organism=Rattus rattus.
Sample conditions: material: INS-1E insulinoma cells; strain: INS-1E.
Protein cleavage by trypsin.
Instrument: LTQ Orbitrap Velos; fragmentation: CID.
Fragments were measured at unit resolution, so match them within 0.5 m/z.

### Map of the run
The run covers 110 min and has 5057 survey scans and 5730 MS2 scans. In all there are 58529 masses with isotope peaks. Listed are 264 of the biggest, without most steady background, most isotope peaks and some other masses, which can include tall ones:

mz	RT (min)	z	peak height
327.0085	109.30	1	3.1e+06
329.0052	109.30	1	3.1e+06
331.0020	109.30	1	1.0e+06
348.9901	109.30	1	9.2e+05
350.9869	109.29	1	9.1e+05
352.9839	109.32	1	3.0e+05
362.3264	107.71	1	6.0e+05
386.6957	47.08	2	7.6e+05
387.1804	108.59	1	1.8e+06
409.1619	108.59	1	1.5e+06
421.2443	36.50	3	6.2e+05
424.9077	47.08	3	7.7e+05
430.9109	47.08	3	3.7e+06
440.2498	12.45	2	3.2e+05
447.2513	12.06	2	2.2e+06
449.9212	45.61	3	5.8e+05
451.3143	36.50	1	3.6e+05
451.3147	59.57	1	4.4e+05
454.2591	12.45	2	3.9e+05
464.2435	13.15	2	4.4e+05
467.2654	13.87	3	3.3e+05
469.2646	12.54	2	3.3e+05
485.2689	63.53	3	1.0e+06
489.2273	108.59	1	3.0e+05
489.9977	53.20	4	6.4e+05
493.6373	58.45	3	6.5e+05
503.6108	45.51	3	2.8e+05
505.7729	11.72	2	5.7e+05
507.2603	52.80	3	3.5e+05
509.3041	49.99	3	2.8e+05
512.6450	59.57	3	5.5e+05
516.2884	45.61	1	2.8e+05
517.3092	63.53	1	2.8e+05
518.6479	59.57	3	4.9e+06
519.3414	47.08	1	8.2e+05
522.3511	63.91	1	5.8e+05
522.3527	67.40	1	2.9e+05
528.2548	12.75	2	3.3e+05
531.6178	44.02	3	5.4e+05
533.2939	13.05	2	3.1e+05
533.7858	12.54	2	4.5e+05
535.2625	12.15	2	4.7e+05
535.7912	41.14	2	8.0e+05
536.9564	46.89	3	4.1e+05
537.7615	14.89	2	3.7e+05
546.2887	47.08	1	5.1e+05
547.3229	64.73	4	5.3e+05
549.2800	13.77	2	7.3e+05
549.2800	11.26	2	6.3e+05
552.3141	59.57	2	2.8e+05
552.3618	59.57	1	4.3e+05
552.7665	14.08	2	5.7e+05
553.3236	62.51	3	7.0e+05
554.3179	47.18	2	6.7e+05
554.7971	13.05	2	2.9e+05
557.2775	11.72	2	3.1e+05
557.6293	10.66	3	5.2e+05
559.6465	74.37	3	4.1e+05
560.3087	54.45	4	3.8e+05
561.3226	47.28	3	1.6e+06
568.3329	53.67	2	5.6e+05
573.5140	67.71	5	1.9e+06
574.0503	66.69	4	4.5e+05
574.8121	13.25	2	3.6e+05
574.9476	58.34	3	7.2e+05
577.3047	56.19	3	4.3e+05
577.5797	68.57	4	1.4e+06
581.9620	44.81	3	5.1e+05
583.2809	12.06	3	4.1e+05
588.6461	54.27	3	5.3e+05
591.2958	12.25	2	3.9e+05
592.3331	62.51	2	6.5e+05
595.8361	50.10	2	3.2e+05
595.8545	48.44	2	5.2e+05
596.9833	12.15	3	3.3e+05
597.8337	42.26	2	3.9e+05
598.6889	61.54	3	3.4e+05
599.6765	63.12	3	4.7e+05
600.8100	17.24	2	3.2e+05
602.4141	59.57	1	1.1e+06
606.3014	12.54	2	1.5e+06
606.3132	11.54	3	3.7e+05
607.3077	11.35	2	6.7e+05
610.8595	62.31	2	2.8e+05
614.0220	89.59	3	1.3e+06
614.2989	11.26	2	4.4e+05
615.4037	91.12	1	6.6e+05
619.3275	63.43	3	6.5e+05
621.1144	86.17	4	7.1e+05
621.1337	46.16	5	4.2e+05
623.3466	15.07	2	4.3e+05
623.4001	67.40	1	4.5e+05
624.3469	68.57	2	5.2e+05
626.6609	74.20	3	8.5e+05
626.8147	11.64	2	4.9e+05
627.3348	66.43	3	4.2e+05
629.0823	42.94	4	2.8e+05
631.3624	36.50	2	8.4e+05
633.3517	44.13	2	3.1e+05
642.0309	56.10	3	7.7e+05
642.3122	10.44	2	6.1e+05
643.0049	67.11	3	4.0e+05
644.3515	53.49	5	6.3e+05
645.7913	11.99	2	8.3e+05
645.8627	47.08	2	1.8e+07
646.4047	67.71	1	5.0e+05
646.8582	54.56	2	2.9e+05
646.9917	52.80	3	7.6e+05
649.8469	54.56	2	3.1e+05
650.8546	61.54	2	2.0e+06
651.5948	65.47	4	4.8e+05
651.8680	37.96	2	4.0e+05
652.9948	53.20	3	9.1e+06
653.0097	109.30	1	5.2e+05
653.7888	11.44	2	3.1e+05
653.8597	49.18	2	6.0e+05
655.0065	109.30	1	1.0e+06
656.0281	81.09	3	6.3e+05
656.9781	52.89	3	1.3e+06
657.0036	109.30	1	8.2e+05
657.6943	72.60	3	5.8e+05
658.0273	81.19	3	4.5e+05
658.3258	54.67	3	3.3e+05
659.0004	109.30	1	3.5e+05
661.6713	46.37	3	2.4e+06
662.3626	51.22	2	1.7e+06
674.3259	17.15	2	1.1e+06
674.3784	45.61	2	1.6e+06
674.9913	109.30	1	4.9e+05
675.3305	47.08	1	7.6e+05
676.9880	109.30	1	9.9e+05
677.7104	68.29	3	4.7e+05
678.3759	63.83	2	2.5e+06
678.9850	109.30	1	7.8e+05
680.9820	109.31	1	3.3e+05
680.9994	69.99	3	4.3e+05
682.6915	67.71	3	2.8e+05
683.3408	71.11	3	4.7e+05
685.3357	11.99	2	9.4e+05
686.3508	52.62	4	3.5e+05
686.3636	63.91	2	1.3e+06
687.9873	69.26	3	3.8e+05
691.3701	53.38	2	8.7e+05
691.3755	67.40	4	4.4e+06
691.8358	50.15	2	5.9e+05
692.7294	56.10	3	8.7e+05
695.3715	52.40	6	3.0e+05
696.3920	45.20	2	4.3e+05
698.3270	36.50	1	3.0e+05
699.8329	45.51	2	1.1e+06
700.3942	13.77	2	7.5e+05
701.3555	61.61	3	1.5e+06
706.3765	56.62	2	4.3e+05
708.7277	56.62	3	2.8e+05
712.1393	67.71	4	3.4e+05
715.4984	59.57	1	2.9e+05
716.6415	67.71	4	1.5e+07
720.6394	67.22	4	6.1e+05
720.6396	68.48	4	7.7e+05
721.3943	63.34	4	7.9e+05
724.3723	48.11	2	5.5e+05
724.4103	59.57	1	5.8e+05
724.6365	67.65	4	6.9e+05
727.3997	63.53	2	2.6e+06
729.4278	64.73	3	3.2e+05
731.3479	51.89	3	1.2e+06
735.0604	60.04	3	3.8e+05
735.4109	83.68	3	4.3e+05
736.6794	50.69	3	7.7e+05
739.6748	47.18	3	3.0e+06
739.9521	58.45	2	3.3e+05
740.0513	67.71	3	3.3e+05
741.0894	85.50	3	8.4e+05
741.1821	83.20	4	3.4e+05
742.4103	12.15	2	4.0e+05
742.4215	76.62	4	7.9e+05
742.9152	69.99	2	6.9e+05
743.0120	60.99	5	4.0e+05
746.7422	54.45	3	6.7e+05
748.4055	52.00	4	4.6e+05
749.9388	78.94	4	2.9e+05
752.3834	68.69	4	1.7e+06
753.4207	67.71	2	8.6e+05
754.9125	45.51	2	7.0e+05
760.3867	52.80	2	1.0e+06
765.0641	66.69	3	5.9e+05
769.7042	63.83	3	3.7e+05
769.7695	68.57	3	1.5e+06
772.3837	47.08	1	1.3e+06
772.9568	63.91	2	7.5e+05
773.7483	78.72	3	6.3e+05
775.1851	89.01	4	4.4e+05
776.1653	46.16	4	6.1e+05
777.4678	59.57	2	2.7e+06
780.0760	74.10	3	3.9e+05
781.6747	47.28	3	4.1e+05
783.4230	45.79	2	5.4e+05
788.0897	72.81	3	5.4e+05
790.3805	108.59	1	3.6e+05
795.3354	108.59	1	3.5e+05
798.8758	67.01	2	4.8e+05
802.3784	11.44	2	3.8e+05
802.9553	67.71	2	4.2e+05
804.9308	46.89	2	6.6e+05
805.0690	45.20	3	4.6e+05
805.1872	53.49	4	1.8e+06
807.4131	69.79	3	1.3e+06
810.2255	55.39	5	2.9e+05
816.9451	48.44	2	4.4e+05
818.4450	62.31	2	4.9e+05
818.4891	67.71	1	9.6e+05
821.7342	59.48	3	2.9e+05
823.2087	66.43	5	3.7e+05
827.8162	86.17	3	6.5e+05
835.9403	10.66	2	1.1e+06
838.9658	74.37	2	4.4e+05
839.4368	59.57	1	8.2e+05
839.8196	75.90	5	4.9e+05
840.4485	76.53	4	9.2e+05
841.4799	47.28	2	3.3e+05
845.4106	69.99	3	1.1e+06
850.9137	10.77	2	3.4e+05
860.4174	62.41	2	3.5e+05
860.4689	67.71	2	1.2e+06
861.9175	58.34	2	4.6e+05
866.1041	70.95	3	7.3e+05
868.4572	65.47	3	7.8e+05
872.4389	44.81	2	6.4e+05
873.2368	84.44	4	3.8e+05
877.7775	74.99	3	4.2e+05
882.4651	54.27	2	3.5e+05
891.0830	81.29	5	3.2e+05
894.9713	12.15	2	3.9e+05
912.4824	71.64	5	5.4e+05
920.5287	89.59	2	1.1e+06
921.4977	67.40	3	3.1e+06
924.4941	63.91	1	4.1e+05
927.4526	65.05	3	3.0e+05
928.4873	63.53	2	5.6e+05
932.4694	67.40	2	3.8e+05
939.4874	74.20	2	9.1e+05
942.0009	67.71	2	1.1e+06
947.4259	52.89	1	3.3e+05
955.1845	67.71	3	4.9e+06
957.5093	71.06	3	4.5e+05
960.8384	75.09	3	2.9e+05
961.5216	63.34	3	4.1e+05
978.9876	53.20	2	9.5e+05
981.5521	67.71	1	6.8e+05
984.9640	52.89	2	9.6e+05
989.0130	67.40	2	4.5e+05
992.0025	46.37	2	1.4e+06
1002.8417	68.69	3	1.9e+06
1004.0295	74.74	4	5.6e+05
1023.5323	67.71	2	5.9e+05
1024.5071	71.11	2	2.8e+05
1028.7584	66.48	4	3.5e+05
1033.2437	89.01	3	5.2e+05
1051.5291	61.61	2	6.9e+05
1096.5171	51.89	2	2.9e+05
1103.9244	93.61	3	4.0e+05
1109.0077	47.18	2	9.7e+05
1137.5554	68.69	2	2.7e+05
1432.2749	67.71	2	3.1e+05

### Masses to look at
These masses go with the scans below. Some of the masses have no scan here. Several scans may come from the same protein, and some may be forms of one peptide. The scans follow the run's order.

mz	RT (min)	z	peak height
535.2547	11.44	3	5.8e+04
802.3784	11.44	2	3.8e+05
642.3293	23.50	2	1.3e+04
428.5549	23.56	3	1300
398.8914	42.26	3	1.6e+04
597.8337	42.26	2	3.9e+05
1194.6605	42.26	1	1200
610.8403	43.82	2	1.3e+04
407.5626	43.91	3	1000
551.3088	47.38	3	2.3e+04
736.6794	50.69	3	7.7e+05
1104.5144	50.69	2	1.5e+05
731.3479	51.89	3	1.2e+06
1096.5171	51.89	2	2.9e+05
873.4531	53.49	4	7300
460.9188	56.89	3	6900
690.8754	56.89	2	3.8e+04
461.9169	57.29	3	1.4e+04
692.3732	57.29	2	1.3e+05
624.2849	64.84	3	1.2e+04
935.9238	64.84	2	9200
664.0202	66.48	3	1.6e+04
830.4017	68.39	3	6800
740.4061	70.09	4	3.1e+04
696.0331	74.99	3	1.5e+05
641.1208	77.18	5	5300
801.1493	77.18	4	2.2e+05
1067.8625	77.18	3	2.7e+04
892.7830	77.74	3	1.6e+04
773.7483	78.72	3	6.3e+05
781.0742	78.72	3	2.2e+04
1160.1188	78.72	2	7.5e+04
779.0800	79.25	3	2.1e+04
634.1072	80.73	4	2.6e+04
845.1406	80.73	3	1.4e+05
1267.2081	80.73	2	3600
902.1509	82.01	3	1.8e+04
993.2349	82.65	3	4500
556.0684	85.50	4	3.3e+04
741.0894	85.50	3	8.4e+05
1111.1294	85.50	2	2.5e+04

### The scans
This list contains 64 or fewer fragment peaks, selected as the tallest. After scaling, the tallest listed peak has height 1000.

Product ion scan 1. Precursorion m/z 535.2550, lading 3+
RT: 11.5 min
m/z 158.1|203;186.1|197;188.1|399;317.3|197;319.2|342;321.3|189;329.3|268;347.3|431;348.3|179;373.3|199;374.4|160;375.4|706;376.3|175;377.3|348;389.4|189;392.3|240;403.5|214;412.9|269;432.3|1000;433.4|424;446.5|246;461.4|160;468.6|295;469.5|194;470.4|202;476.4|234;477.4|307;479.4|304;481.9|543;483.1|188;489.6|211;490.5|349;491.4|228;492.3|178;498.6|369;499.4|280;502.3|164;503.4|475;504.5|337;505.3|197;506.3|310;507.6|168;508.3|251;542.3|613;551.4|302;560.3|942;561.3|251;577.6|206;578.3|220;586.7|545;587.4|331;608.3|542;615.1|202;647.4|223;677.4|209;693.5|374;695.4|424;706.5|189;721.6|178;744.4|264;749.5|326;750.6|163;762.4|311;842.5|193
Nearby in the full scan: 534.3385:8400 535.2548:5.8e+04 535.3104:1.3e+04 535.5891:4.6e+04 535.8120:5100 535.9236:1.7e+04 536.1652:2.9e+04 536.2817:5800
Proposed peptides: {"(itraq8)-SSESM(ox)DSGAGSIR": "confident, 99%"}
Protein: ATPase inhibitor, mitochondrial (Atp5if1, Q03344, Rattus norvegicus)
What each peak is: [(158.1, "y1-NH3"), (375.4, "y3"), (376.3, "y3 M+1"), (392.3, "b1"), (432.3, "y4"), (461.4, "b2-H2O"), (470.4, "b6-H2O 2+"), (479.4, "b2 or b6 2+"), (498.6, "y10 2+"), (503.4, "y5"), (551.4, "b8 2+"), (560.3, "y6"), (561.3, "y6 M+1"), (586.7, "b9 2+"), (608.3, "b3"), (647.4, "y7"), (677.4, "b4-H2O"), (695.4, "b4"), (706.5, "b12-H2O 2+"), (762.4, "y8"), (842.5, "b5")]

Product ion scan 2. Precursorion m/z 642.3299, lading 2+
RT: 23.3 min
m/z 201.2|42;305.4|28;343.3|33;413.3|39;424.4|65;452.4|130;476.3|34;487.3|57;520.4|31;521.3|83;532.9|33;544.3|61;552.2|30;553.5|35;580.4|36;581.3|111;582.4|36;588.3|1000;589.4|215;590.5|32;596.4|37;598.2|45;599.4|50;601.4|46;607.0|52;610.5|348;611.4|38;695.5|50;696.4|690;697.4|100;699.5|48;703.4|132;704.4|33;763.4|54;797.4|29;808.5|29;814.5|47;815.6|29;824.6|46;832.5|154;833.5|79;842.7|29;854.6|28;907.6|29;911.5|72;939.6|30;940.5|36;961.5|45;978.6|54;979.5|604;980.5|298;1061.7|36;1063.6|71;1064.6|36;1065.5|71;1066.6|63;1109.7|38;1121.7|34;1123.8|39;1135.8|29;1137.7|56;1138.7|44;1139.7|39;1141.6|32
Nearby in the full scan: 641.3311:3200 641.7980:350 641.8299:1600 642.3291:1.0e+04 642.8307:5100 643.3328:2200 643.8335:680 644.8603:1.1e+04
Proposed peptides: {"(itraq8)-FEDTGGPTR": "confident, 99%"}
Protein: PiggyBac transposable element derived 5 (Pgbd5, D3ZSZ4, Rattus norvegicus)
What each peak is: [(413.3, "y4-NH3"), (452.4, "b1"), (487.3, "y5"), (553.5, "a2"), (581.3, "b2"), (582.4, "b2 M+1"), (588.3, "y6"), (589.4, "y6 M+1"), (696.4, "b3"), (697.4, "b3 M+1"), (703.4, "y7"), (704.4, "y7 M+1"), (797.4, "b4"), (832.5, "y8"), (833.5, "y8 M+1"), (854.6, "b5"), (911.5, "b6"), (1109.7, "b8")]

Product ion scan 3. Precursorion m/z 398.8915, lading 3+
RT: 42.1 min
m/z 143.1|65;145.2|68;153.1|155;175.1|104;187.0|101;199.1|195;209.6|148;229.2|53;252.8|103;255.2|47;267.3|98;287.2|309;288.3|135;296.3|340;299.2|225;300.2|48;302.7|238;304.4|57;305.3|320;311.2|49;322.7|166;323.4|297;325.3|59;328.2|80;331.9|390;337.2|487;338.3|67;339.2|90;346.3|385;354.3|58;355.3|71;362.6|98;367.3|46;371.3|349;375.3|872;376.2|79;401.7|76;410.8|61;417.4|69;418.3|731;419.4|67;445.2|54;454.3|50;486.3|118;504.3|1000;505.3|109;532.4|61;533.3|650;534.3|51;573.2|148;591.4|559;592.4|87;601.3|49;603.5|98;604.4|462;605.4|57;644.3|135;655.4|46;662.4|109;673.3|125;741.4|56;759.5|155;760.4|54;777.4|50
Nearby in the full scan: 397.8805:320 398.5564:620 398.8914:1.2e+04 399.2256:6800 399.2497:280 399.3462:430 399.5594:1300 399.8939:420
Proposed peptides: {"(itraq8)-LDASESLR": "confident, 99%"}
Protein: Clathrin heavy chain 1 (Cltc, P11442, Rattus norvegicus)
What each peak is: [(175.1, "y1"), (252.8, "y4 2+"), (296.3, "y5 2+"), (322.7, "y6-H2O 2+"), (331.9, "y6 2+"), (337.2, "b4-H2O 2+"), (346.3, "b4 2+"), (375.3, "y3"), (376.2, "y3 M+1"), (401.7, "b5-H2O 2+"), (410.8, "b5 2+"), (418.3, "b1"), (419.4, "b1 M+1"), (445.2, "b6-H2O 2+"), (454.3, "b6 2+"), (486.3, "y4-H2O"), (504.3, "y4"), (533.3, "b2"), (534.3, "b2 M+1"), (591.4, "y5"), (592.4, "y5 M+1"), (604.4, "b3"), (605.4, "b3 M+1"), (644.3, "y6-H2O"), (662.4, "y6"), (777.4, "y7")]

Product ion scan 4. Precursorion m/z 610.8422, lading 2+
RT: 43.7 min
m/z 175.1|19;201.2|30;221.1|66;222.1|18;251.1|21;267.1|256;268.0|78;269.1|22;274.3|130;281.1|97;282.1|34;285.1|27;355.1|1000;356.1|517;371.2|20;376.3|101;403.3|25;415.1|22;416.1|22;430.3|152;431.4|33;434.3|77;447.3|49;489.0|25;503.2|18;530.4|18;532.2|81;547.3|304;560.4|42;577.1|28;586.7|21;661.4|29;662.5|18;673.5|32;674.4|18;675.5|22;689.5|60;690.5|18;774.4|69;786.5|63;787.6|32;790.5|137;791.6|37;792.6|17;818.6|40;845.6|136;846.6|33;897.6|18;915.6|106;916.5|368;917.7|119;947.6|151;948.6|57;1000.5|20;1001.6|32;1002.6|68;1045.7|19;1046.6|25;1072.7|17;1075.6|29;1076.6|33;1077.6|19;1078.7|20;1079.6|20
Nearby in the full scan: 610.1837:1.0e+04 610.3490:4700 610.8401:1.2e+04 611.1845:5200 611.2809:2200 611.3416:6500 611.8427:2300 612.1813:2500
Proposed peptides: {"(itraq8)-AALEEEVR": "confident, 99%"}
Protein: Signal-induced proliferation-associated protein 1 (Sipa1, Q6I7S1, Rattus norvegicus)
What each peak is: [(175.1, "y1"), (267.1, "y4 2+"), (274.3, "y2"), (376.3, "b1"), (403.3, "y3"), (430.3, "b2-NH3"), (431.4, "b2-NH3 M+1"), (447.3, "b2"), (532.2, "y4"), (560.4, "b3"), (689.5, "b4"), (690.5, "b4 M+1"), (774.4, "y6"), (790.5, "a5"), (818.6, "b5"), (845.6, "y7"), (846.6, "y7 M+1"), (947.6, "b6"), (948.6, "b6 M+1"), (1046.6, "b7")]

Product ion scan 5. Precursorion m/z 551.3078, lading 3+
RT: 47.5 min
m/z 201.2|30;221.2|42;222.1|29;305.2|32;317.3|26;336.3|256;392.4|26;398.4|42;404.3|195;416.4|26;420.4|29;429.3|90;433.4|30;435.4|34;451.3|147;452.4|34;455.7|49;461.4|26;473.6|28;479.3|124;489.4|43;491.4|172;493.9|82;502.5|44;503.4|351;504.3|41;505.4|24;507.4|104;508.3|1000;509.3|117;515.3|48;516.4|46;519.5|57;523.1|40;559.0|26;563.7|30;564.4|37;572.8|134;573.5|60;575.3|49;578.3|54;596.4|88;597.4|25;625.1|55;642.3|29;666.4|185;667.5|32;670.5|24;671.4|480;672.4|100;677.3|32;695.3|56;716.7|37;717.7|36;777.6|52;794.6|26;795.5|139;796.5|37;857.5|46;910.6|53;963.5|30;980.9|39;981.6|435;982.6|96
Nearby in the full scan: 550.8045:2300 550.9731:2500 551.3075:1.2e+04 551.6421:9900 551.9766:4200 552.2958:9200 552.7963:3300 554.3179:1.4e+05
Proposed peptides: {"(itraq8)-VVYEN(deam)AYGK(itraq8)": "confident, 99%"}
Protein: Thioredoxin reductase 1, cytoplasmic (Txnrd1, O89049, Rattus norvegicus)
What each peak is: [(336.3, "y3 2+"), (404.3, "b1"), (429.3, "y5 2+"), (451.3, "y1"), (452.4, "y1 M+1"), (491.4, "b6 2+"), (493.9, "y6 2+"), (503.4, "b2"), (504.3, "b2 M+1"), (508.3, "y2"), (509.3, "y2 M+1"), (572.8, "b7 2+"), (666.4, "b3"), (667.5, "b3 M+1"), (671.4, "y3"), (672.4, "y3 M+1"), (795.5, "b4"), (796.5, "b4 M+1"), (857.5, "y5"), (910.6, "b5"), (981.6, "b6"), (982.6, "b6 M+1")]

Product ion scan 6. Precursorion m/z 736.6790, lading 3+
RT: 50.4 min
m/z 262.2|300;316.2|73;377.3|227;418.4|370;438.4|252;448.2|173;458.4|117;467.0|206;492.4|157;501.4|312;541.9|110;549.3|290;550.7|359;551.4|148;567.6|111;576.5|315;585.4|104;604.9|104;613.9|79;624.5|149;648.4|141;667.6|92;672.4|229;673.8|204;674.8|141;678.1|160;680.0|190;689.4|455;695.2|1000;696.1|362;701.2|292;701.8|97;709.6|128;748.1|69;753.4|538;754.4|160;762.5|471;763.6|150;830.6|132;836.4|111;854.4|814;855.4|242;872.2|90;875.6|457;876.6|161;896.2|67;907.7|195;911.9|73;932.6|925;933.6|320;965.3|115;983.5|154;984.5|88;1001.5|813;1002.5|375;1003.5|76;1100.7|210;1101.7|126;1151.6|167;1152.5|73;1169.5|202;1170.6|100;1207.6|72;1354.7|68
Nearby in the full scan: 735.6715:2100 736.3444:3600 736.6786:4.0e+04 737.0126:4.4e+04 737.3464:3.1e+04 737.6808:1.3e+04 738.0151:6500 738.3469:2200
Proposed peptides: {"(itraq8)-ITENIGC(cam)VM(diox)TGM(ox)TADSR": "fairly confident, 90%"}
Protein: Proteasome subunit alpha type-6 (Psma6, P60901, Rattus norvegicus)
What each peak is: [(262.2, "y2"), (377.3, "y3"), (418.4, "b1"), (448.2, "y4"), (467.0, "b6 2+"), (501.4, "b2-H2O"), (549.3, "y5"), (648.4, "b3"), (667.6, "y12 2+"), (678.1, "b9 2+"), (748.1, "b11-H2O 2+"), (753.4, "y7"), (754.4, "y7 M+1"), (762.5, "b4"), (763.6, "b4 M+1"), (830.6, "b12 2+"), (836.4, "y8-H2O or y15-H2O 2+"), (854.4, "y8"), (855.4, "y8 M+1"), (875.6, "b5"), (876.6, "b5 M+1"), (896.2, "y16 2+"), (907.7, "b14-H2O 2+"), (932.6, "b6"), (933.6, "b6 M+1"), (1354.7, "b9")]

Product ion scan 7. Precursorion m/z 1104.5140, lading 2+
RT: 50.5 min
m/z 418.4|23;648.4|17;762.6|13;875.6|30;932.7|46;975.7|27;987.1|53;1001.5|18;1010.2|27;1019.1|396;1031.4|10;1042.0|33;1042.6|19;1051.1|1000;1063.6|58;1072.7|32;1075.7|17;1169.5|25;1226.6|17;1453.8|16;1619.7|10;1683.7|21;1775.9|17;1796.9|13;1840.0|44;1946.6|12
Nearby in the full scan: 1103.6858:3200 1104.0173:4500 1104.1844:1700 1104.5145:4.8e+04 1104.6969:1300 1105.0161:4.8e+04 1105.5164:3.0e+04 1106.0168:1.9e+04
Proposed peptides: {"(itraq8)-ITENIGC(cam)VM(diox)TGM(ox)TADSR": "doubtful, 35%", "none of these": "leaning, 65%"}
Protein: Proteasome subunit alpha type-6 (Psma6, P60901, Rattus norvegicus), if the peptide is right
What each peak is: [(418.4, "b1"), (648.4, "b3"), (762.6, "b4"), (875.6, "b5"), (932.7, "b6"), (1075.7, "b7-NH3")]

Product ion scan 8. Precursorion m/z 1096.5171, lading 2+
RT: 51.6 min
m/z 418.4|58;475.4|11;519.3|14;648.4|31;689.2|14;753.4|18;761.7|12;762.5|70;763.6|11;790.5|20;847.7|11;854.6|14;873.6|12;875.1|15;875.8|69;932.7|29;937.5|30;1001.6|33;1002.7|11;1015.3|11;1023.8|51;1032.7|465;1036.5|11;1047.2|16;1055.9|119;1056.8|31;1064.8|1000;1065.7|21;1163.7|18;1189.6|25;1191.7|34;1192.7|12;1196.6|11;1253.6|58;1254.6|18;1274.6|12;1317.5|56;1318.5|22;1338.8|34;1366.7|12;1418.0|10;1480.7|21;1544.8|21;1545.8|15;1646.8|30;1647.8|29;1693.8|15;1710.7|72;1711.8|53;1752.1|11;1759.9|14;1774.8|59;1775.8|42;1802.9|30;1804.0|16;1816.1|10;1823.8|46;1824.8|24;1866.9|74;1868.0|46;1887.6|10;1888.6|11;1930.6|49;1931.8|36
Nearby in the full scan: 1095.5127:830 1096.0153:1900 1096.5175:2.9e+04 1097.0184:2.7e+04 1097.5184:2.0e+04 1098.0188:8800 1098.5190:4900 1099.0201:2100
Against scan 6, the neutral mass is about 16.00 Da lighter. Recurring here: that scan's b1, b3, b4, b6 and y7. Moved by the same mass: that scan's b9 to 1338.8.
Proposed peptides: {"(itraq8)-ITENIGC(cam)VM(ox)TGM(ox)TADSR": "fairly confident, 90%"}
Protein: Proteasome subunit alpha type-6 (Psma6, P60901, Rattus norvegicus)
What each peak is: [(418.4, "b1"), (648.4, "b3"), (753.4, "y7"), (762.5, "b4"), (763.6, "b4 M+1"), (932.7, "b6"), (1001.6, "y9"), (1002.7, "y9 M+1"), (1191.7, "b8"), (1192.7, "b8 M+1"), (1317.5, "y12"), (1318.5, "y12 M+1"), (1338.8, "b9"), (1544.8, "y14"), (1545.8, "y14 M+1"), (1774.8, "y16"), (1775.8, "y16 M+1")]

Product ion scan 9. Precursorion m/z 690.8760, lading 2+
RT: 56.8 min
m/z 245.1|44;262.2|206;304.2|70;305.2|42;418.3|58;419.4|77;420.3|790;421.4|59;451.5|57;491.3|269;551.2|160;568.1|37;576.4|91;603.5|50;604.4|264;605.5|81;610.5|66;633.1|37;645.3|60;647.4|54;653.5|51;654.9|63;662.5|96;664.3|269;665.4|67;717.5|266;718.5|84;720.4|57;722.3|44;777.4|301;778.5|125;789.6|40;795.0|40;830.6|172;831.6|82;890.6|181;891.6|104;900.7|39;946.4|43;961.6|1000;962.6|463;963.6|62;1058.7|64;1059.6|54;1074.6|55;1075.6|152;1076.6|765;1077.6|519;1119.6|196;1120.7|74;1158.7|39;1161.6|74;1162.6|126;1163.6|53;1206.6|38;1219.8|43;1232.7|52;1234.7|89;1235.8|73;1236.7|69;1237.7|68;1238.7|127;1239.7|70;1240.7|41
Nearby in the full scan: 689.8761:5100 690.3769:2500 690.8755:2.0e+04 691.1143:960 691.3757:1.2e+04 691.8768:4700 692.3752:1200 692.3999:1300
Proposed peptides: {"(itraq8)-DALLLC(cam)ESR": "confident, 99%"}
Protein: C-type mannose receptor 2 (Mrc2, Q4TU93, Rattus norvegicus)
What each peak is: [(245.1, "y2-NH3"), (262.2, "y2"), (420.3, "b1"), (421.4, "b1 M+1"), (491.3, "b2"), (551.2, "y4"), (576.4, "a3"), (604.4, "b3"), (605.5, "b3 M+1"), (647.4, "y5-NH3"), (664.3, "y5"), (665.4, "y5 M+1"), (717.5, "b4"), (718.5, "b4 M+1"), (777.4, "y6"), (778.5, "y6 M+1"), (830.6, "b5"), (831.6, "b5 M+1"), (890.6, "y7"), (891.6, "y7 M+1"), (961.6, "y8"), (962.6, "y8 M+1"), (1119.6, "b7"), (1120.7, "b7 M+1"), (1206.6, "b8")]

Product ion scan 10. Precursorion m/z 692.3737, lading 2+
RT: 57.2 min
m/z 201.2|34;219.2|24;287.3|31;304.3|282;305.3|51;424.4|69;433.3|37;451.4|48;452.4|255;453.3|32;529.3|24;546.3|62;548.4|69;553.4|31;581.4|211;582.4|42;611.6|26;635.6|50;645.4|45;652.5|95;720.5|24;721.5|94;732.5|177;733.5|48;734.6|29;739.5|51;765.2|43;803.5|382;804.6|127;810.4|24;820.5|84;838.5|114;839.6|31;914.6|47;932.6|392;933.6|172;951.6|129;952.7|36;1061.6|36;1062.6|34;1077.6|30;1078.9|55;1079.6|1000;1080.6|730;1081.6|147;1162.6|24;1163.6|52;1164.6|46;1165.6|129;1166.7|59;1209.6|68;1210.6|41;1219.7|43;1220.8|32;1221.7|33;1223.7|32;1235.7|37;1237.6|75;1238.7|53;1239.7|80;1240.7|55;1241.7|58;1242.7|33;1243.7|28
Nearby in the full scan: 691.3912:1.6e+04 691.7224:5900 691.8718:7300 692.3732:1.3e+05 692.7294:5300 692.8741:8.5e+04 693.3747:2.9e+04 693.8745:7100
Proposed peptides: {"(itraq8)-FEASVIEER": "confident, 99%"}
Protein: Sorting nexin-15 (Snx15, Q4V896, Rattus norvegicus)
What each peak is: [(287.3, "y2-NH3"), (304.3, "y2"), (424.4, "a1"), (433.3, "y3"), (452.4, "b1"), (453.3, "b1 M+1"), (529.3, "y4-NH3"), (546.3, "y4"), (553.4, "a2"), (581.4, "b2"), (582.4, "b2 M+1"), (645.4, "y5"), (652.5, "b3"), (721.5, "b4-H2O"), (732.5, "y6"), (733.5, "y6 M+1"), (739.5, "b4"), (803.5, "y7"), (804.6, "y7 M+1"), (820.5, "b5-H2O"), (838.5, "b5"), (839.6, "b5 M+1"), (914.6, "y8-H2O"), (932.6, "y8"), (933.6, "y8 M+1"), (951.6, "b6"), (952.7, "b6 M+1"), (1209.6, "b8"), (1210.6, "b8 M+1")]

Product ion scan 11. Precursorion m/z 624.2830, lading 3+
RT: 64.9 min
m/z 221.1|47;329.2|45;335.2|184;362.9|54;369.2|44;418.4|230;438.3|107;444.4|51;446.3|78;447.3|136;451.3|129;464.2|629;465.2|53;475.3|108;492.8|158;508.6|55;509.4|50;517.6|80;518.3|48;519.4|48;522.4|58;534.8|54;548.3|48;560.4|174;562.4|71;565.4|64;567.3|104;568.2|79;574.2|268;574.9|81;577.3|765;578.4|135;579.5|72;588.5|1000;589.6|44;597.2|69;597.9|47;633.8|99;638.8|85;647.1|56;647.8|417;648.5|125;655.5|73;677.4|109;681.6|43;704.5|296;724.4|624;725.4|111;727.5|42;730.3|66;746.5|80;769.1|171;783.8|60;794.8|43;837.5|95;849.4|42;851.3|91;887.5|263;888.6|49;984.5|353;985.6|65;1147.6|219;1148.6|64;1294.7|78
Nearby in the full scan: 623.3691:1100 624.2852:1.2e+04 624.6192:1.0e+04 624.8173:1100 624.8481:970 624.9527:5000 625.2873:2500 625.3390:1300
Proposed peptides: {"(itraq8)-LGSDC(cam)M(ox)YFLEC(cam)R": "confident, 99%"}
Protein: E3 ubiquitin-protein ligase RNF14 (Rnf14, A6J3G1, Rattus norvegicus)
What each peak is: [(335.2, "y2"), (418.4, "b1"), (444.4, "y6 2+"), (447.3, "a2 or y3-NH3"), (464.2, "y3"), (465.2, "y3 M+1"), (475.3, "b2"), (492.8, "b6 2+"), (560.4, "y4-NH3"), (562.4, "b3"), (565.4, "b7-H2O 2+"), (574.2, "b7 2+"), (577.3, "y4"), (578.4, "y4 M+1"), (597.9, "y8 2+"), (638.8, "b8-H2O 2+"), (647.8, "b8 2+"), (655.5, "y9 2+"), (677.4, "b4"), (704.5, "b9 2+"), (724.4, "y5"), (725.4, "y5 M+1"), (727.5, "y11 2+"), (769.1, "b10 2+"), (837.5, "b5"), (887.5, "y6"), (888.6, "y6 M+1"), (984.5, "b6"), (985.6, "b6 M+1"), (1147.6, "b7"), (1148.6, "b7 M+1"), (1294.7, "b8")]

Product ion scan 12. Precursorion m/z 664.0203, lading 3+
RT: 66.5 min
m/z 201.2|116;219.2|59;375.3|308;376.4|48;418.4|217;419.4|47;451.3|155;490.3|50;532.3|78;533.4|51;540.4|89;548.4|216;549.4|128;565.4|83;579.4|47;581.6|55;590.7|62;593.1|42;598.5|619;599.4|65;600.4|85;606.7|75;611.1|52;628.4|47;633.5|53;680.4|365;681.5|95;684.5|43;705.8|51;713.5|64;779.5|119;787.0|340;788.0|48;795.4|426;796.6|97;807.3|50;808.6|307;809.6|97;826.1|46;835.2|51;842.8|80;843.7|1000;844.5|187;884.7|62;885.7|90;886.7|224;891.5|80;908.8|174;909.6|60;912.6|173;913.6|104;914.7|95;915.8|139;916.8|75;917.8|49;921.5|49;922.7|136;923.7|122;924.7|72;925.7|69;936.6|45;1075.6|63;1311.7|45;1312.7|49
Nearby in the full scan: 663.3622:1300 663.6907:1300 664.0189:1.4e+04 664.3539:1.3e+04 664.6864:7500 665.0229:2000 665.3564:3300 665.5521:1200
Proposed peptides: {"(itraq8)-LFDDLK(itraq8)C(cam)DAER": "fairly confident, 95%"}
Protein: Protein unc-45 homolog A (Unc45a, Q32PZ3, Rattus norvegicus)
What each peak is: [(375.3, "y3"), (376.4, "y3 M+1"), (418.4, "b1"), (419.4, "b1 M+1"), (490.3, "y4"), (548.4, "b2-NH3"), (565.4, "b2"), (598.5, "y7 2+"), (680.4, "b3"), (681.5, "b3 M+1"), (713.5, "y9 2+"), (787.0, "y10 2+"), (795.4, "b4"), (796.6, "b4 M+1"), (808.6, "b8 2+"), (843.7, "b9 2+"), (908.8, "b10 2+")]

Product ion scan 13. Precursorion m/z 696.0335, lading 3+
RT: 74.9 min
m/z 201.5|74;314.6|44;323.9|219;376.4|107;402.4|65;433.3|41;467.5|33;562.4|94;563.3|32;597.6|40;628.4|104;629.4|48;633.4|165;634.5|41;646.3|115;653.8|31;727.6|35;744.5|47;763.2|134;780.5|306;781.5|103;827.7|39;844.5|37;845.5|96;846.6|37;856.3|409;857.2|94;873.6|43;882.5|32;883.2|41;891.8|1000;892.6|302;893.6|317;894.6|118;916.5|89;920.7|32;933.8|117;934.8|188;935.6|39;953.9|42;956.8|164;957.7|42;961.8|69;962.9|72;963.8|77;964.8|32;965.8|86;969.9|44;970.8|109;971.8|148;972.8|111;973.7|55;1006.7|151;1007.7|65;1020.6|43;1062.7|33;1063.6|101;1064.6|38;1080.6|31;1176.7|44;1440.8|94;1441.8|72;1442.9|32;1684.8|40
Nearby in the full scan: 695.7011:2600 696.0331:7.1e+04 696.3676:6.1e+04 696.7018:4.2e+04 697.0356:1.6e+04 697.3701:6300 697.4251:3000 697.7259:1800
Proposed peptides: {"(itraq8)-AGEAFIIFATDEDARR": "confident, 99%"}
Protein: RNA binding motif protein 12B (Rbm12b, D3ZM54, Rattus norvegicus)
What each peak is: [(323.9, "y5 2+"), (376.4, "b1"), (402.4, "y3"), (433.3, "b2"), (467.5, "y8 2+"), (562.4, "b3"), (563.3, "b3 M+1"), (597.6, "y10 2+"), (628.4, "y5-H2O"), (633.4, "b4"), (634.5, "b4 M+1"), (646.3, "y5"), (653.8, "y11 2+"), (727.6, "y12 2+"), (744.5, "y6-NH3"), (763.2, "y13 2+"), (780.5, "b5"), (781.5, "b5 M+1"), (827.7, "y14 2+"), (844.5, "y7-H2O"), (845.5, "y7-NH3"), (846.6, "y7-NH3 M+1"), (856.3, "y15 2+"), (893.6, "b6"), (894.6, "b6 M+1"), (916.5, "y8-NH3"), (933.8, "y8"), (956.8, "b15 2+"), (1006.7, "b7"), (1007.7, "b7 M+1"), (1062.7, "y9-H2O"), (1063.6, "y9-NH3"), (1064.6, "y9-NH3 M+1"), (1080.6, "y9"), (1176.7, "y10-NH3"), (1440.8, "b11"), (1441.8, "b11 M+1"), (1684.8, "b13")]

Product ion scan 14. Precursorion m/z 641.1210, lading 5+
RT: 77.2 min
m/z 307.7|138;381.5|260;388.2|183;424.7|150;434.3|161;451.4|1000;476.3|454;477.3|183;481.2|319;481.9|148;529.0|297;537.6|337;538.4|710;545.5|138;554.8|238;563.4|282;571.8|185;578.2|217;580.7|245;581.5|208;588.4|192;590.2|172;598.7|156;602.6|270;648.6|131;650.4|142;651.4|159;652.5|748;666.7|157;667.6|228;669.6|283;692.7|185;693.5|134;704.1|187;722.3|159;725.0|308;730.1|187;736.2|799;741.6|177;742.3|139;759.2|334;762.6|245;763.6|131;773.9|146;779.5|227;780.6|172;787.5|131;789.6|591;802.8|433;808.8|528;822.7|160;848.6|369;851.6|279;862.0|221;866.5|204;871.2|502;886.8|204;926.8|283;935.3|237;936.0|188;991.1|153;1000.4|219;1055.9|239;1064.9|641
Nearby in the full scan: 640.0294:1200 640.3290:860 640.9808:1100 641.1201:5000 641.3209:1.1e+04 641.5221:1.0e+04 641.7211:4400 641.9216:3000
Proposed peptides: {"(itraq8)-GNSSESIEAIREYEEEFFQNSK(itraq8)": "confident, 99%"}
Protein: Dynamin-like GTPase OPA1, mitochondrial (Opa1, Q2TA68, Rattus norvegicus)
What each peak is: [(434.3, "y1-NH3"), (451.4, "y1"), (476.3, "b2"), (477.3, "b2 M+1"), (538.4, "y2"), (563.4, "b3"), (602.6, "y7 2+"), (650.4, "b4"), (652.5, "y3"), (725.0, "b11 2+"), (779.5, "b5 or y16 3+"), (780.6, "y4"), (789.6, "b12 2+"), (808.8, "y17 3+"), (866.5, "b6"), (871.2, "b13 2+"), (1000.4, "b15 2+"), (1064.9, "b16 2+")]

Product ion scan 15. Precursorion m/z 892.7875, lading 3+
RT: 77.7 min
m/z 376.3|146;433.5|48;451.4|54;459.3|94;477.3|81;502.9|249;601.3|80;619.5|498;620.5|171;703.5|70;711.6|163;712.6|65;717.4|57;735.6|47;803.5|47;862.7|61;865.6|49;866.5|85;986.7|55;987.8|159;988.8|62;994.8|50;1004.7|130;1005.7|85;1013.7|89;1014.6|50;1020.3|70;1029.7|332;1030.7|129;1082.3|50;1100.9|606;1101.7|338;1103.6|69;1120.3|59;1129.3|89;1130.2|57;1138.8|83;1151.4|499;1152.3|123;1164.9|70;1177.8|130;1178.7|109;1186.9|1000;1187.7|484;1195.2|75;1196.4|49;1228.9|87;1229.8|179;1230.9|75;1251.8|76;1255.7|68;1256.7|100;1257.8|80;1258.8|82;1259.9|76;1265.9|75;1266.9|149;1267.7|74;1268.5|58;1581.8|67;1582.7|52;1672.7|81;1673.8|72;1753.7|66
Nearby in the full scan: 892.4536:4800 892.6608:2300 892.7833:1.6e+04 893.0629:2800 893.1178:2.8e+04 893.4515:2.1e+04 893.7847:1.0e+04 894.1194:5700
Proposed peptides: {"(itraq8)-ATPEYFLEAC(cam)ADNRDFAILR": "confident, 99%"}
Protein: Splicing factor Cactin (Cactin, B2GUU0, Rattus norvegicus)
What each peak is: [(376.3, "b1"), (459.3, "b2-H2O"), (477.3, "b2"), (502.9, "y8 2+"), (601.3, "y5-H2O"), (619.5, "y5"), (620.5, "y5 M+1"), (703.5, "b4"), (711.6, "y12 2+"), (717.4, "y6-NH3"), (866.5, "b5"), (986.7, "y8-H2O"), (987.8, "y16 2+"), (1004.7, "y8"), (1005.7, "y8 M+1"), (1013.7, "b6"), (1014.6, "b6 M+1"), (1029.7, "b15 2+"), (1100.9, "y18 2+"), (1138.8, "b17 2+"), (1151.4, "y19 2+"), (1195.2, "b18 2+"), (1251.8, "b19 2+"), (1255.7, "b8"), (1672.7, "b12"), (1673.8, "b12 M+1")]

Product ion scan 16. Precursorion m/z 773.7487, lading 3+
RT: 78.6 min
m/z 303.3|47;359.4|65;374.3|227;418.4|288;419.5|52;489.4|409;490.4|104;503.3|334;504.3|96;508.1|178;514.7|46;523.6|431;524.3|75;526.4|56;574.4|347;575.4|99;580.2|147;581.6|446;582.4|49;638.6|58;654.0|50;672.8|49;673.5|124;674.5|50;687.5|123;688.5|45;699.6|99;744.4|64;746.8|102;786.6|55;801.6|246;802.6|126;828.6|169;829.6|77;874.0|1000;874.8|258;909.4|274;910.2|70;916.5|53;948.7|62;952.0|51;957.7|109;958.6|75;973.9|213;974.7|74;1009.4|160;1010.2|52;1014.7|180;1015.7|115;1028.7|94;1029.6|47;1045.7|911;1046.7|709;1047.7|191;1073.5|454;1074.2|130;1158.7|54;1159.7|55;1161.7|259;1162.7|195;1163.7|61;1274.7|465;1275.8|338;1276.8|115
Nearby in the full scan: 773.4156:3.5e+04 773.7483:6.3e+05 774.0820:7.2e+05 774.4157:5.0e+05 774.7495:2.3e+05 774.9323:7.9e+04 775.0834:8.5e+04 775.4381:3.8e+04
Proposed peptides: {"(itraq8)-IAPLEEGM(ox)LPFNLAEAQR": "confident, 99%"}
Protein: Electrogenic aspartate/glutamate antiporter SLC25A13, mitochondrial (Slc25a13, F1LZW6, Rattus norvegicus)
What each peak is: [(303.3, "y2"), (374.3, "y3"), (418.4, "b1"), (419.5, "b1 M+1"), (489.4, "b2"), (490.4, "b2 M+1"), (503.3, "y4"), (504.3, "y4 M+1"), (508.1, "b7 2+"), (523.6, "y9 2+"), (574.4, "y5"), (575.4, "y5 M+1"), (580.2, "y10 2+"), (581.6, "b8 2+"), (687.5, "y6"), (688.5, "y6 M+1"), (699.6, "b4"), (746.8, "y13 2+"), (801.6, "y7"), (802.6, "y7 M+1"), (828.6, "b5"), (829.6, "b5 M+1"), (874.0, "b13 2+"), (909.4, "b14 2+"), (948.7, "y8"), (957.7, "b6"), (958.6, "b6 M+1"), (973.9, "b15 2+"), (1009.4, "b16 2+"), (1014.7, "b7"), (1015.7, "b7 M+1"), (1028.7, "y9-NH3"), (1029.6, "y9-NH3 M+1"), (1045.7, "y9"), (1046.7, "y9 M+1"), (1073.5, "b17 2+"), (1158.7, "y10"), (1161.7, "b8"), (1162.7, "b8 M+1"), (1274.7, "b9"), (1275.8, "b9 M+1")]

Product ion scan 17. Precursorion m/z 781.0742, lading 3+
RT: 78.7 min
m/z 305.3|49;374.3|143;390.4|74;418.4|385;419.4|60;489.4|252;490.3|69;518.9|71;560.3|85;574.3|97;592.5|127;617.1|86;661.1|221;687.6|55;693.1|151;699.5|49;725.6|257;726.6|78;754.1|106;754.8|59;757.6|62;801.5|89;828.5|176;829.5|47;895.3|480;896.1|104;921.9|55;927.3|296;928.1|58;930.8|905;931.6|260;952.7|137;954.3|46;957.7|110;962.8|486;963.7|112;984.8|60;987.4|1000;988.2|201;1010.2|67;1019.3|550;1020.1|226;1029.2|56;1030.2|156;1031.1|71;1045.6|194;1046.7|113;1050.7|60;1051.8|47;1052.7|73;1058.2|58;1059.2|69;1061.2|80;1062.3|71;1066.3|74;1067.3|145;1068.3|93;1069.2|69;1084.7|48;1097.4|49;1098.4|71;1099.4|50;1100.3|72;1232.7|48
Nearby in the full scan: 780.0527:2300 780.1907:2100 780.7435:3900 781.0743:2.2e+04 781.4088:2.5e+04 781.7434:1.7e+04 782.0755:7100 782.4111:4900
Proposed peptides: unassigned

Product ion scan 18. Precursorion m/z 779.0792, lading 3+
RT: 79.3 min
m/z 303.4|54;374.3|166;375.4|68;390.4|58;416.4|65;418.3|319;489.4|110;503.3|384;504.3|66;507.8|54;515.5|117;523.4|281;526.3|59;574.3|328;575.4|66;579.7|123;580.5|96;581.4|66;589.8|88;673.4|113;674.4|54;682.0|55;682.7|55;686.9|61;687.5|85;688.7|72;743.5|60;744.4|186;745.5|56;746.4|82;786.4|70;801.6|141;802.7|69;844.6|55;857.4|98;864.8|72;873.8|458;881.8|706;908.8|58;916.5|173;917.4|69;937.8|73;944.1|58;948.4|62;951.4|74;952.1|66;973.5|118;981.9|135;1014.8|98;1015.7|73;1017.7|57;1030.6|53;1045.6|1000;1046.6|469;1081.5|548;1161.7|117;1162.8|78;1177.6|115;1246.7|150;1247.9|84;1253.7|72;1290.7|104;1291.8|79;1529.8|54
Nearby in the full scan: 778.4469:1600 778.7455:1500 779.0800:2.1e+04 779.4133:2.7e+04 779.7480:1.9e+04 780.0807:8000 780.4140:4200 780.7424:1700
Compared with scan 16, this peptide measures about 15.99 Da heavier. Shared peaks include that scan's y3, y4, y5, y7, y8, y9, y9 2+ and y13 2+. Shifted by that mass: scan 16's b5 to 844.6, b6 to 973.5, b7 to 1030.6, b8 to 1177.6, b9 to 1290.7.
Proposed peptides: {"(itraq8)-IAP(ox)LEEGM(ox)LPFNLAEAQR": "leaning, 70%", "none of these": "doubtful, 30%"}
Protein: Electrogenic aspartate/glutamate antiporter SLC25A13, mitochondrial (Slc25a13, F1LZW6, Rattus norvegicus), if the peptide is right
What each peak is: [(374.3, "y3"), (390.4, "a1"), (418.3, "b1"), (489.4, "b2"), (503.3, "y4"), (504.3, "y4 M+1"), (523.4, "y9 2+"), (574.3, "y5"), (575.4, "y5 M+1"), (579.7, "y10 2+"), (682.0, "y12 2+"), (687.5, "y6 or a4"), (746.4, "y13 2+"), (801.6, "y7"), (802.7, "y7 M+1"), (844.6, "b5"), (881.8, "b13 2+"), (948.4, "y8"), (973.5, "b6"), (981.9, "b15 2+"), (1030.6, "b7"), (1045.6, "y9"), (1046.6, "y9 M+1"), (1081.5, "b17 2+"), (1177.6, "b8"), (1290.7, "b9"), (1291.8, "b9 M+1")]

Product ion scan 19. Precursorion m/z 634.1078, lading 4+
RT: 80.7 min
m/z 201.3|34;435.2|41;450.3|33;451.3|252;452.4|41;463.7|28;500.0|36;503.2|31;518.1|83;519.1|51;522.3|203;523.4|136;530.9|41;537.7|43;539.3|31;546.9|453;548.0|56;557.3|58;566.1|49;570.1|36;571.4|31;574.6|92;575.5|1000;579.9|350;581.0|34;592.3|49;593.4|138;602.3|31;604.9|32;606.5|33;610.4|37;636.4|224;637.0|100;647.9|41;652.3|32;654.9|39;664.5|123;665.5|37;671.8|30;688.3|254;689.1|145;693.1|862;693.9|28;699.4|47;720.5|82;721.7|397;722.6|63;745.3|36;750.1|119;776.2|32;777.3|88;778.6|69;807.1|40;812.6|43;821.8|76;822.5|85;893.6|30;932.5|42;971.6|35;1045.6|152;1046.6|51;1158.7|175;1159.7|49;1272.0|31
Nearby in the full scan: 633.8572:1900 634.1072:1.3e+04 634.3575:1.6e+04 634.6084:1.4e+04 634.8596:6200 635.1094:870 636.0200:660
Proposed peptides: {"(itraq8)-SYDFDLIIIGGGSGGLAAAK(itraq8)": "confident, 99%"}
Protein: Thioredoxin reductase 1, cytoplasmic (Txnrd1, O89049, Rattus norvegicus)
What each peak is: [(451.3, "y1"), (452.4, "y1 M+1"), (522.3, "y2"), (546.9, "y10 2+"), (575.5, "y11 2+ or y3-H2O"), (579.9, "b7 2+"), (593.4, "y3"), (636.4, "b8 2+"), (652.3, "b3-H2O"), (664.5, "y4"), (665.5, "y4 M+1"), (688.3, "y13 2+"), (693.1, "b9 2+"), (721.7, "b10 2+"), (750.1, "b11 2+"), (778.6, "b12 2+"), (932.5, "b5"), (1045.6, "b6"), (1046.6, "b6 M+1"), (1158.7, "b7"), (1159.7, "b7 M+1")]

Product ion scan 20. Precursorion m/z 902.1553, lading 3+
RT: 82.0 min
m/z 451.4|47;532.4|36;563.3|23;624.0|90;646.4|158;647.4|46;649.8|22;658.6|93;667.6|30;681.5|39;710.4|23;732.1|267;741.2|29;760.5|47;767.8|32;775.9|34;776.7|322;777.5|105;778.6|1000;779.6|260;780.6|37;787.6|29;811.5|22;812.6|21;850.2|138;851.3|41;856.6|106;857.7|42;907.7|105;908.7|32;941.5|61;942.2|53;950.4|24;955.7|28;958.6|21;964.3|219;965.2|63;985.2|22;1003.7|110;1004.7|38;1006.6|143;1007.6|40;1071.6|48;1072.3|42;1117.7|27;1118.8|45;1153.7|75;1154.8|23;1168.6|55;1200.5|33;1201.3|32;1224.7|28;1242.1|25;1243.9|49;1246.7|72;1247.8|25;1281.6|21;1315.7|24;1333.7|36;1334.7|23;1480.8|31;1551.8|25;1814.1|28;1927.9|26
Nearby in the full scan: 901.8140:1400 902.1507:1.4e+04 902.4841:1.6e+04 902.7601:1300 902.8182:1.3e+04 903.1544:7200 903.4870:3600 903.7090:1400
Proposed peptides: {"(itraq8)-NLNPIFNESFAFDIPTEK(itraq8)": "confident, 99%"}
Protein: Synaptotagmin-7 (Syt7, Q62747, Rattus norvegicus)
What each peak is: [(451.4, "y1"), (532.4, "b2"), (563.3, "y2-NH3"), (624.0, "b8 2+"), (646.4, "b3"), (647.4, "b3 M+1"), (658.6, "b9-H2O 2+"), (667.6, "b9 2+"), (681.5, "y3"), (732.1, "b10-H2O 2+"), (741.2, "b10 2+"), (760.5, "y4-H2O"), (776.7, "b11 2+"), (778.6, "y4"), (779.6, "y4 M+1"), (850.2, "b12 2+"), (856.6, "b5"), (857.7, "b5 M+1"), (907.7, "b13 2+"), (964.3, "b14 2+"), (1003.7, "b6"), (1004.7, "b6 M+1"), (1006.6, "y6"), (1007.6, "y6 M+1"), (1117.7, "b7"), (1153.7, "y7"), (1154.8, "y7 M+1"), (1224.7, "y8"), (1246.7, "b8"), (1247.8, "b8 M+1"), (1333.7, "b9"), (1334.7, "b9 M+1"), (1480.8, "b10"), (1551.8, "b11"), (1814.1, "b13")]

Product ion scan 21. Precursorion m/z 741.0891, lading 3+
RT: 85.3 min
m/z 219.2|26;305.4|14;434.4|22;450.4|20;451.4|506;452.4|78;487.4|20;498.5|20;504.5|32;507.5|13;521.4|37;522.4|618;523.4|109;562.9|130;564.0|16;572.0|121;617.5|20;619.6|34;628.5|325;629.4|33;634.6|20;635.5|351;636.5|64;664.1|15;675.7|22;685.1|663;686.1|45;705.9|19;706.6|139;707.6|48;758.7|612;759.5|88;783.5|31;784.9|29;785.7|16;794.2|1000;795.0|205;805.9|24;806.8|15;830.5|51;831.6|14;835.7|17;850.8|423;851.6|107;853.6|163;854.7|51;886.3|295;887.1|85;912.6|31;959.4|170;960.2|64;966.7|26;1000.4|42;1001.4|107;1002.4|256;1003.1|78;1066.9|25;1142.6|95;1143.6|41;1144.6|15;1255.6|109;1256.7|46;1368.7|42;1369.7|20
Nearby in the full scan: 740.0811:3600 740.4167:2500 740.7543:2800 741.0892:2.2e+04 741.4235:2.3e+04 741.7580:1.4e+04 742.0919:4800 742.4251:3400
Proposed peptides: {"(itraq8)-ESYVETELIFALAK(itraq8)": "confident, 99%"}
Protein: Clathrin heavy chain 1 (Cltc, P11442, Rattus norvegicus)
What each peak is: [(434.4, "b1"), (451.4, "y1"), (452.4, "y1 M+1"), (504.5, "y2-H2O"), (521.4, "b2"), (522.4, "y2"), (523.4, "y2 M+1"), (562.9, "b7-H2O 2+"), (572.0, "b7 2+"), (617.5, "y3-H2O"), (619.6, "b8-H2O 2+"), (628.5, "b8 2+"), (635.5, "y3"), (636.5, "y3 M+1"), (685.1, "b9 2+"), (706.6, "y4"), (707.6, "y4 M+1"), (758.7, "b10 2+"), (783.5, "b4"), (784.9, "b11-H2O 2+"), (794.2, "b11 2+"), (850.8, "b12 2+ or y12 2+"), (853.6, "y5"), (854.7, "y5 M+1"), (886.3, "b13 2+ or y13-NH3 2+"), (912.6, "b5"), (966.7, "y6"), (1142.6, "b7"), (1143.6, "b7 M+1"), (1255.6, "b8"), (1256.7, "b8 M+1"), (1368.7, "b9"), (1369.7, "b9 M+1")]

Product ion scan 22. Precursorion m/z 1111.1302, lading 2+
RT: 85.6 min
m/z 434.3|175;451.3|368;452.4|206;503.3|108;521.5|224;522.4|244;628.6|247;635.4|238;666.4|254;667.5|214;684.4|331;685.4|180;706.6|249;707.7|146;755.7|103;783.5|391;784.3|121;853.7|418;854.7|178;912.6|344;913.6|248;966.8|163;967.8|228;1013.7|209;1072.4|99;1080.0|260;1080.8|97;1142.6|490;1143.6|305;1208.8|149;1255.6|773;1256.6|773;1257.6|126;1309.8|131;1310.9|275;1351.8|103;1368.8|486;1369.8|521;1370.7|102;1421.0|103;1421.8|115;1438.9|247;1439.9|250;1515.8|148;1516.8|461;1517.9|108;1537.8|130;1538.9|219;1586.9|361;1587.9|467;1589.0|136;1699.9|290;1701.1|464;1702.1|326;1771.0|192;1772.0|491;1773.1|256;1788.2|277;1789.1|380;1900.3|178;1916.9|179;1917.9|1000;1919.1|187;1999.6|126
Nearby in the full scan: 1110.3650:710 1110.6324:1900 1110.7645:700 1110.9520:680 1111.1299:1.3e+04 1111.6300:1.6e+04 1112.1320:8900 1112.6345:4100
Same neutral mass as scan 21, in a different charge state and at about the same time. Shared peaks include scan 21's b8, b9, y1, y2, y3, y4, y5 and y6.
Proposed peptides: {"(itraq8)-ESYVETELIFALAK(itraq8)": "confident, 99%"}
Protein: Clathrin heavy chain 1 (Cltc, P11442, Rattus norvegicus)
What each peak is: [(434.3, "b1"), (451.3, "y1"), (503.3, "b2-H2O"), (521.5, "b2"), (522.4, "y2"), (635.4, "y3"), (666.4, "b3-H2O"), (684.4, "b3"), (685.4, "b3 M+1"), (706.6, "y4"), (707.7, "y4 M+1"), (783.5, "b4"), (784.3, "b4 M+1"), (853.7, "y5"), (854.7, "y5 M+1"), (912.6, "b5"), (913.6, "b5 M+1"), (966.8, "y6"), (1013.7, "b6"), (1142.6, "b7"), (1143.6, "b7 M+1"), (1208.8, "y8"), (1255.6, "b8"), (1309.8, "y9"), (1368.8, "b9"), (1369.8, "b9 M+1"), (1421.0, "y10-H2O"), (1421.8, "y10-NH3"), (1438.9, "y10"), (1439.9, "y10 M+1"), (1515.8, "b10"), (1586.9, "b11"), (1699.9, "b12"), (1701.1, "y12"), (1702.1, "y12 M+1"), (1771.0, "b13"), (1788.2, "y13"), (1789.1, "y13 M+1")]

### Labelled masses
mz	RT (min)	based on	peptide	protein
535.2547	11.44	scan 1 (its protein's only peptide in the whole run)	(itraq8)-SSESM(ox)DSGAGSIR	Atp5if1 (rests on one peptide)
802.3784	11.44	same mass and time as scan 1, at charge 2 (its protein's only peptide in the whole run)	(itraq8)-SSESM(ox)DSGAGSIR	Atp5if1 (rests on one peptide)
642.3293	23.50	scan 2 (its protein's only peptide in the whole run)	(itraq8)-FEDTGGPTR	Pgbd5 (rests on one peptide)
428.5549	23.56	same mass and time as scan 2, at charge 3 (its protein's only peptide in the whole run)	(itraq8)-FEDTGGPTR	Pgbd5 (rests on one peptide)
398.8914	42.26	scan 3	(itraq8)-LDASESLR	Cltc
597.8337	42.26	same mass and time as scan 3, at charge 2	(itraq8)-LDASESLR	Cltc
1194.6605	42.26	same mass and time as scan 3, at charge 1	(itraq8)-LDASESLR	Cltc
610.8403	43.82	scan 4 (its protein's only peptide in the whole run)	(itraq8)-AALEEEVR	Sipa1 (rests on one peptide)
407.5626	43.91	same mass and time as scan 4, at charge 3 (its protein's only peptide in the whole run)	(itraq8)-AALEEEVR	Sipa1 (rests on one peptide)
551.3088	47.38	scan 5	(itraq8)-VVYEN(deam)AYGK(itraq8)	Txnrd1
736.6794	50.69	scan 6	(itraq8)-ITENIGC(cam)VM(diox)TGM(ox)TADSR	Psma6
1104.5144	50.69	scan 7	(itraq8)-ITENIGC(cam)VM(diox)TGM(ox)TADSR (only a guess)	Psma6, if the peptide is right
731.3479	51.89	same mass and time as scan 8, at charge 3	(itraq8)-ITENIGC(cam)VM(ox)TGM(ox)TADSR	Psma6
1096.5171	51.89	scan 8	(itraq8)-ITENIGC(cam)VM(ox)TGM(ox)TADSR	Psma6
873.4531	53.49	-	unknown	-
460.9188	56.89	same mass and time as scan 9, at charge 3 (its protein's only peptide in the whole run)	(itraq8)-DALLLC(cam)ESR	Mrc2 (rests on one peptide)
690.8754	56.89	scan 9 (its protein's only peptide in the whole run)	(itraq8)-DALLLC(cam)ESR	Mrc2 (rests on one peptide)
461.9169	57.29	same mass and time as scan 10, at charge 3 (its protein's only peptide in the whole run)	(itraq8)-FEASVIEER	Snx15 (rests on one peptide)
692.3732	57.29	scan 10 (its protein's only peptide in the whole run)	(itraq8)-FEASVIEER	Snx15 (rests on one peptide)
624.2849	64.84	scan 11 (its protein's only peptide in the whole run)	(itraq8)-LGSDC(cam)M(ox)YFLEC(cam)R	Rnf14 (rests on one peptide)
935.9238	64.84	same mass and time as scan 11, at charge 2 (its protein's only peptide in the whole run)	(itraq8)-LGSDC(cam)M(ox)YFLEC(cam)R	Rnf14 (rests on one peptide)
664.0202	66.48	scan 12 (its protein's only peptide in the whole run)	(itraq8)-LFDDLK(itraq8)C(cam)DAER	Unc45a (rests on one peptide)
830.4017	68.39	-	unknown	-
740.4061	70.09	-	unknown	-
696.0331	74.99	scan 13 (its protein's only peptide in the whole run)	(itraq8)-AGEAFIIFATDEDARR	Rbm12b (rests on one peptide)
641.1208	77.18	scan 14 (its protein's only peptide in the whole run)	(itraq8)-GNSSESIEAIREYEEEFFQNSK(itraq8)	Opa1 (rests on one peptide)
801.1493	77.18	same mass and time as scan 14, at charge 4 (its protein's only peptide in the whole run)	(itraq8)-GNSSESIEAIREYEEEFFQNSK(itraq8)	Opa1 (rests on one peptide)
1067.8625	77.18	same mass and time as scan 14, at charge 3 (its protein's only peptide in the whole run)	(itraq8)-GNSSESIEAIREYEEEFFQNSK(itraq8)	Opa1 (rests on one peptide)
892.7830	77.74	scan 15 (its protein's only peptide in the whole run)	(itraq8)-ATPEYFLEAC(cam)ADNRDFAILR	Cactin (rests on one peptide)
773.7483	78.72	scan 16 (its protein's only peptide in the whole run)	(itraq8)-IAPLEEGM(ox)LPFNLAEAQR	Slc25a13 (rests on one peptide)
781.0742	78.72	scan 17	unknown	-
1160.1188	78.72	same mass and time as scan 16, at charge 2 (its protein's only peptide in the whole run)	(itraq8)-IAPLEEGM(ox)LPFNLAEAQR	Slc25a13 (rests on one peptide)
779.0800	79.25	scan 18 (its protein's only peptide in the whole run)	(itraq8)-IAP(ox)LEEGM(ox)LPFNLAEAQR (uncertain)	Slc25a13, if the peptide is right (rests on one peptide)
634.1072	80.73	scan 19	(itraq8)-SYDFDLIIIGGGSGGLAAAK(itraq8)	Txnrd1
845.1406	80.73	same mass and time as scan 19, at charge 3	(itraq8)-SYDFDLIIIGGGSGGLAAAK(itraq8)	Txnrd1
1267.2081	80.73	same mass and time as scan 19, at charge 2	(itraq8)-SYDFDLIIIGGGSGGLAAAK(itraq8)	Txnrd1
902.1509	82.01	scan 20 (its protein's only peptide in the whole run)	(itraq8)-NLNPIFNESFAFDIPTEK(itraq8)	Syt7 (rests on one peptide)
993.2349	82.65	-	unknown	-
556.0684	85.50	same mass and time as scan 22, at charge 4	(itraq8)-ESYVETELIFALAK(itraq8)	Cltc
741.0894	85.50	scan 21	(itraq8)-ESYVETELIFALAK(itraq8)	Cltc
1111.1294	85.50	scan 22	(itraq8)-ESYVETELIFALAK(itraq8)	Cltc

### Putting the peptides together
- Scans 3, 21 and 22: 2 peptides of Clathrin heavy chain 1 (Cltc, P11442, Rattus norvegicus). These scans cover residues 1166-1179 and 1613-1620 of its 1675 residues.
- Scans 5 and 19: 2 peptides of Thioredoxin reductase 1, cytoplasmic (Txnrd1, O89049, Rattus norvegicus). These scans cover residues 10-29 and 125-133 of its 499 residues.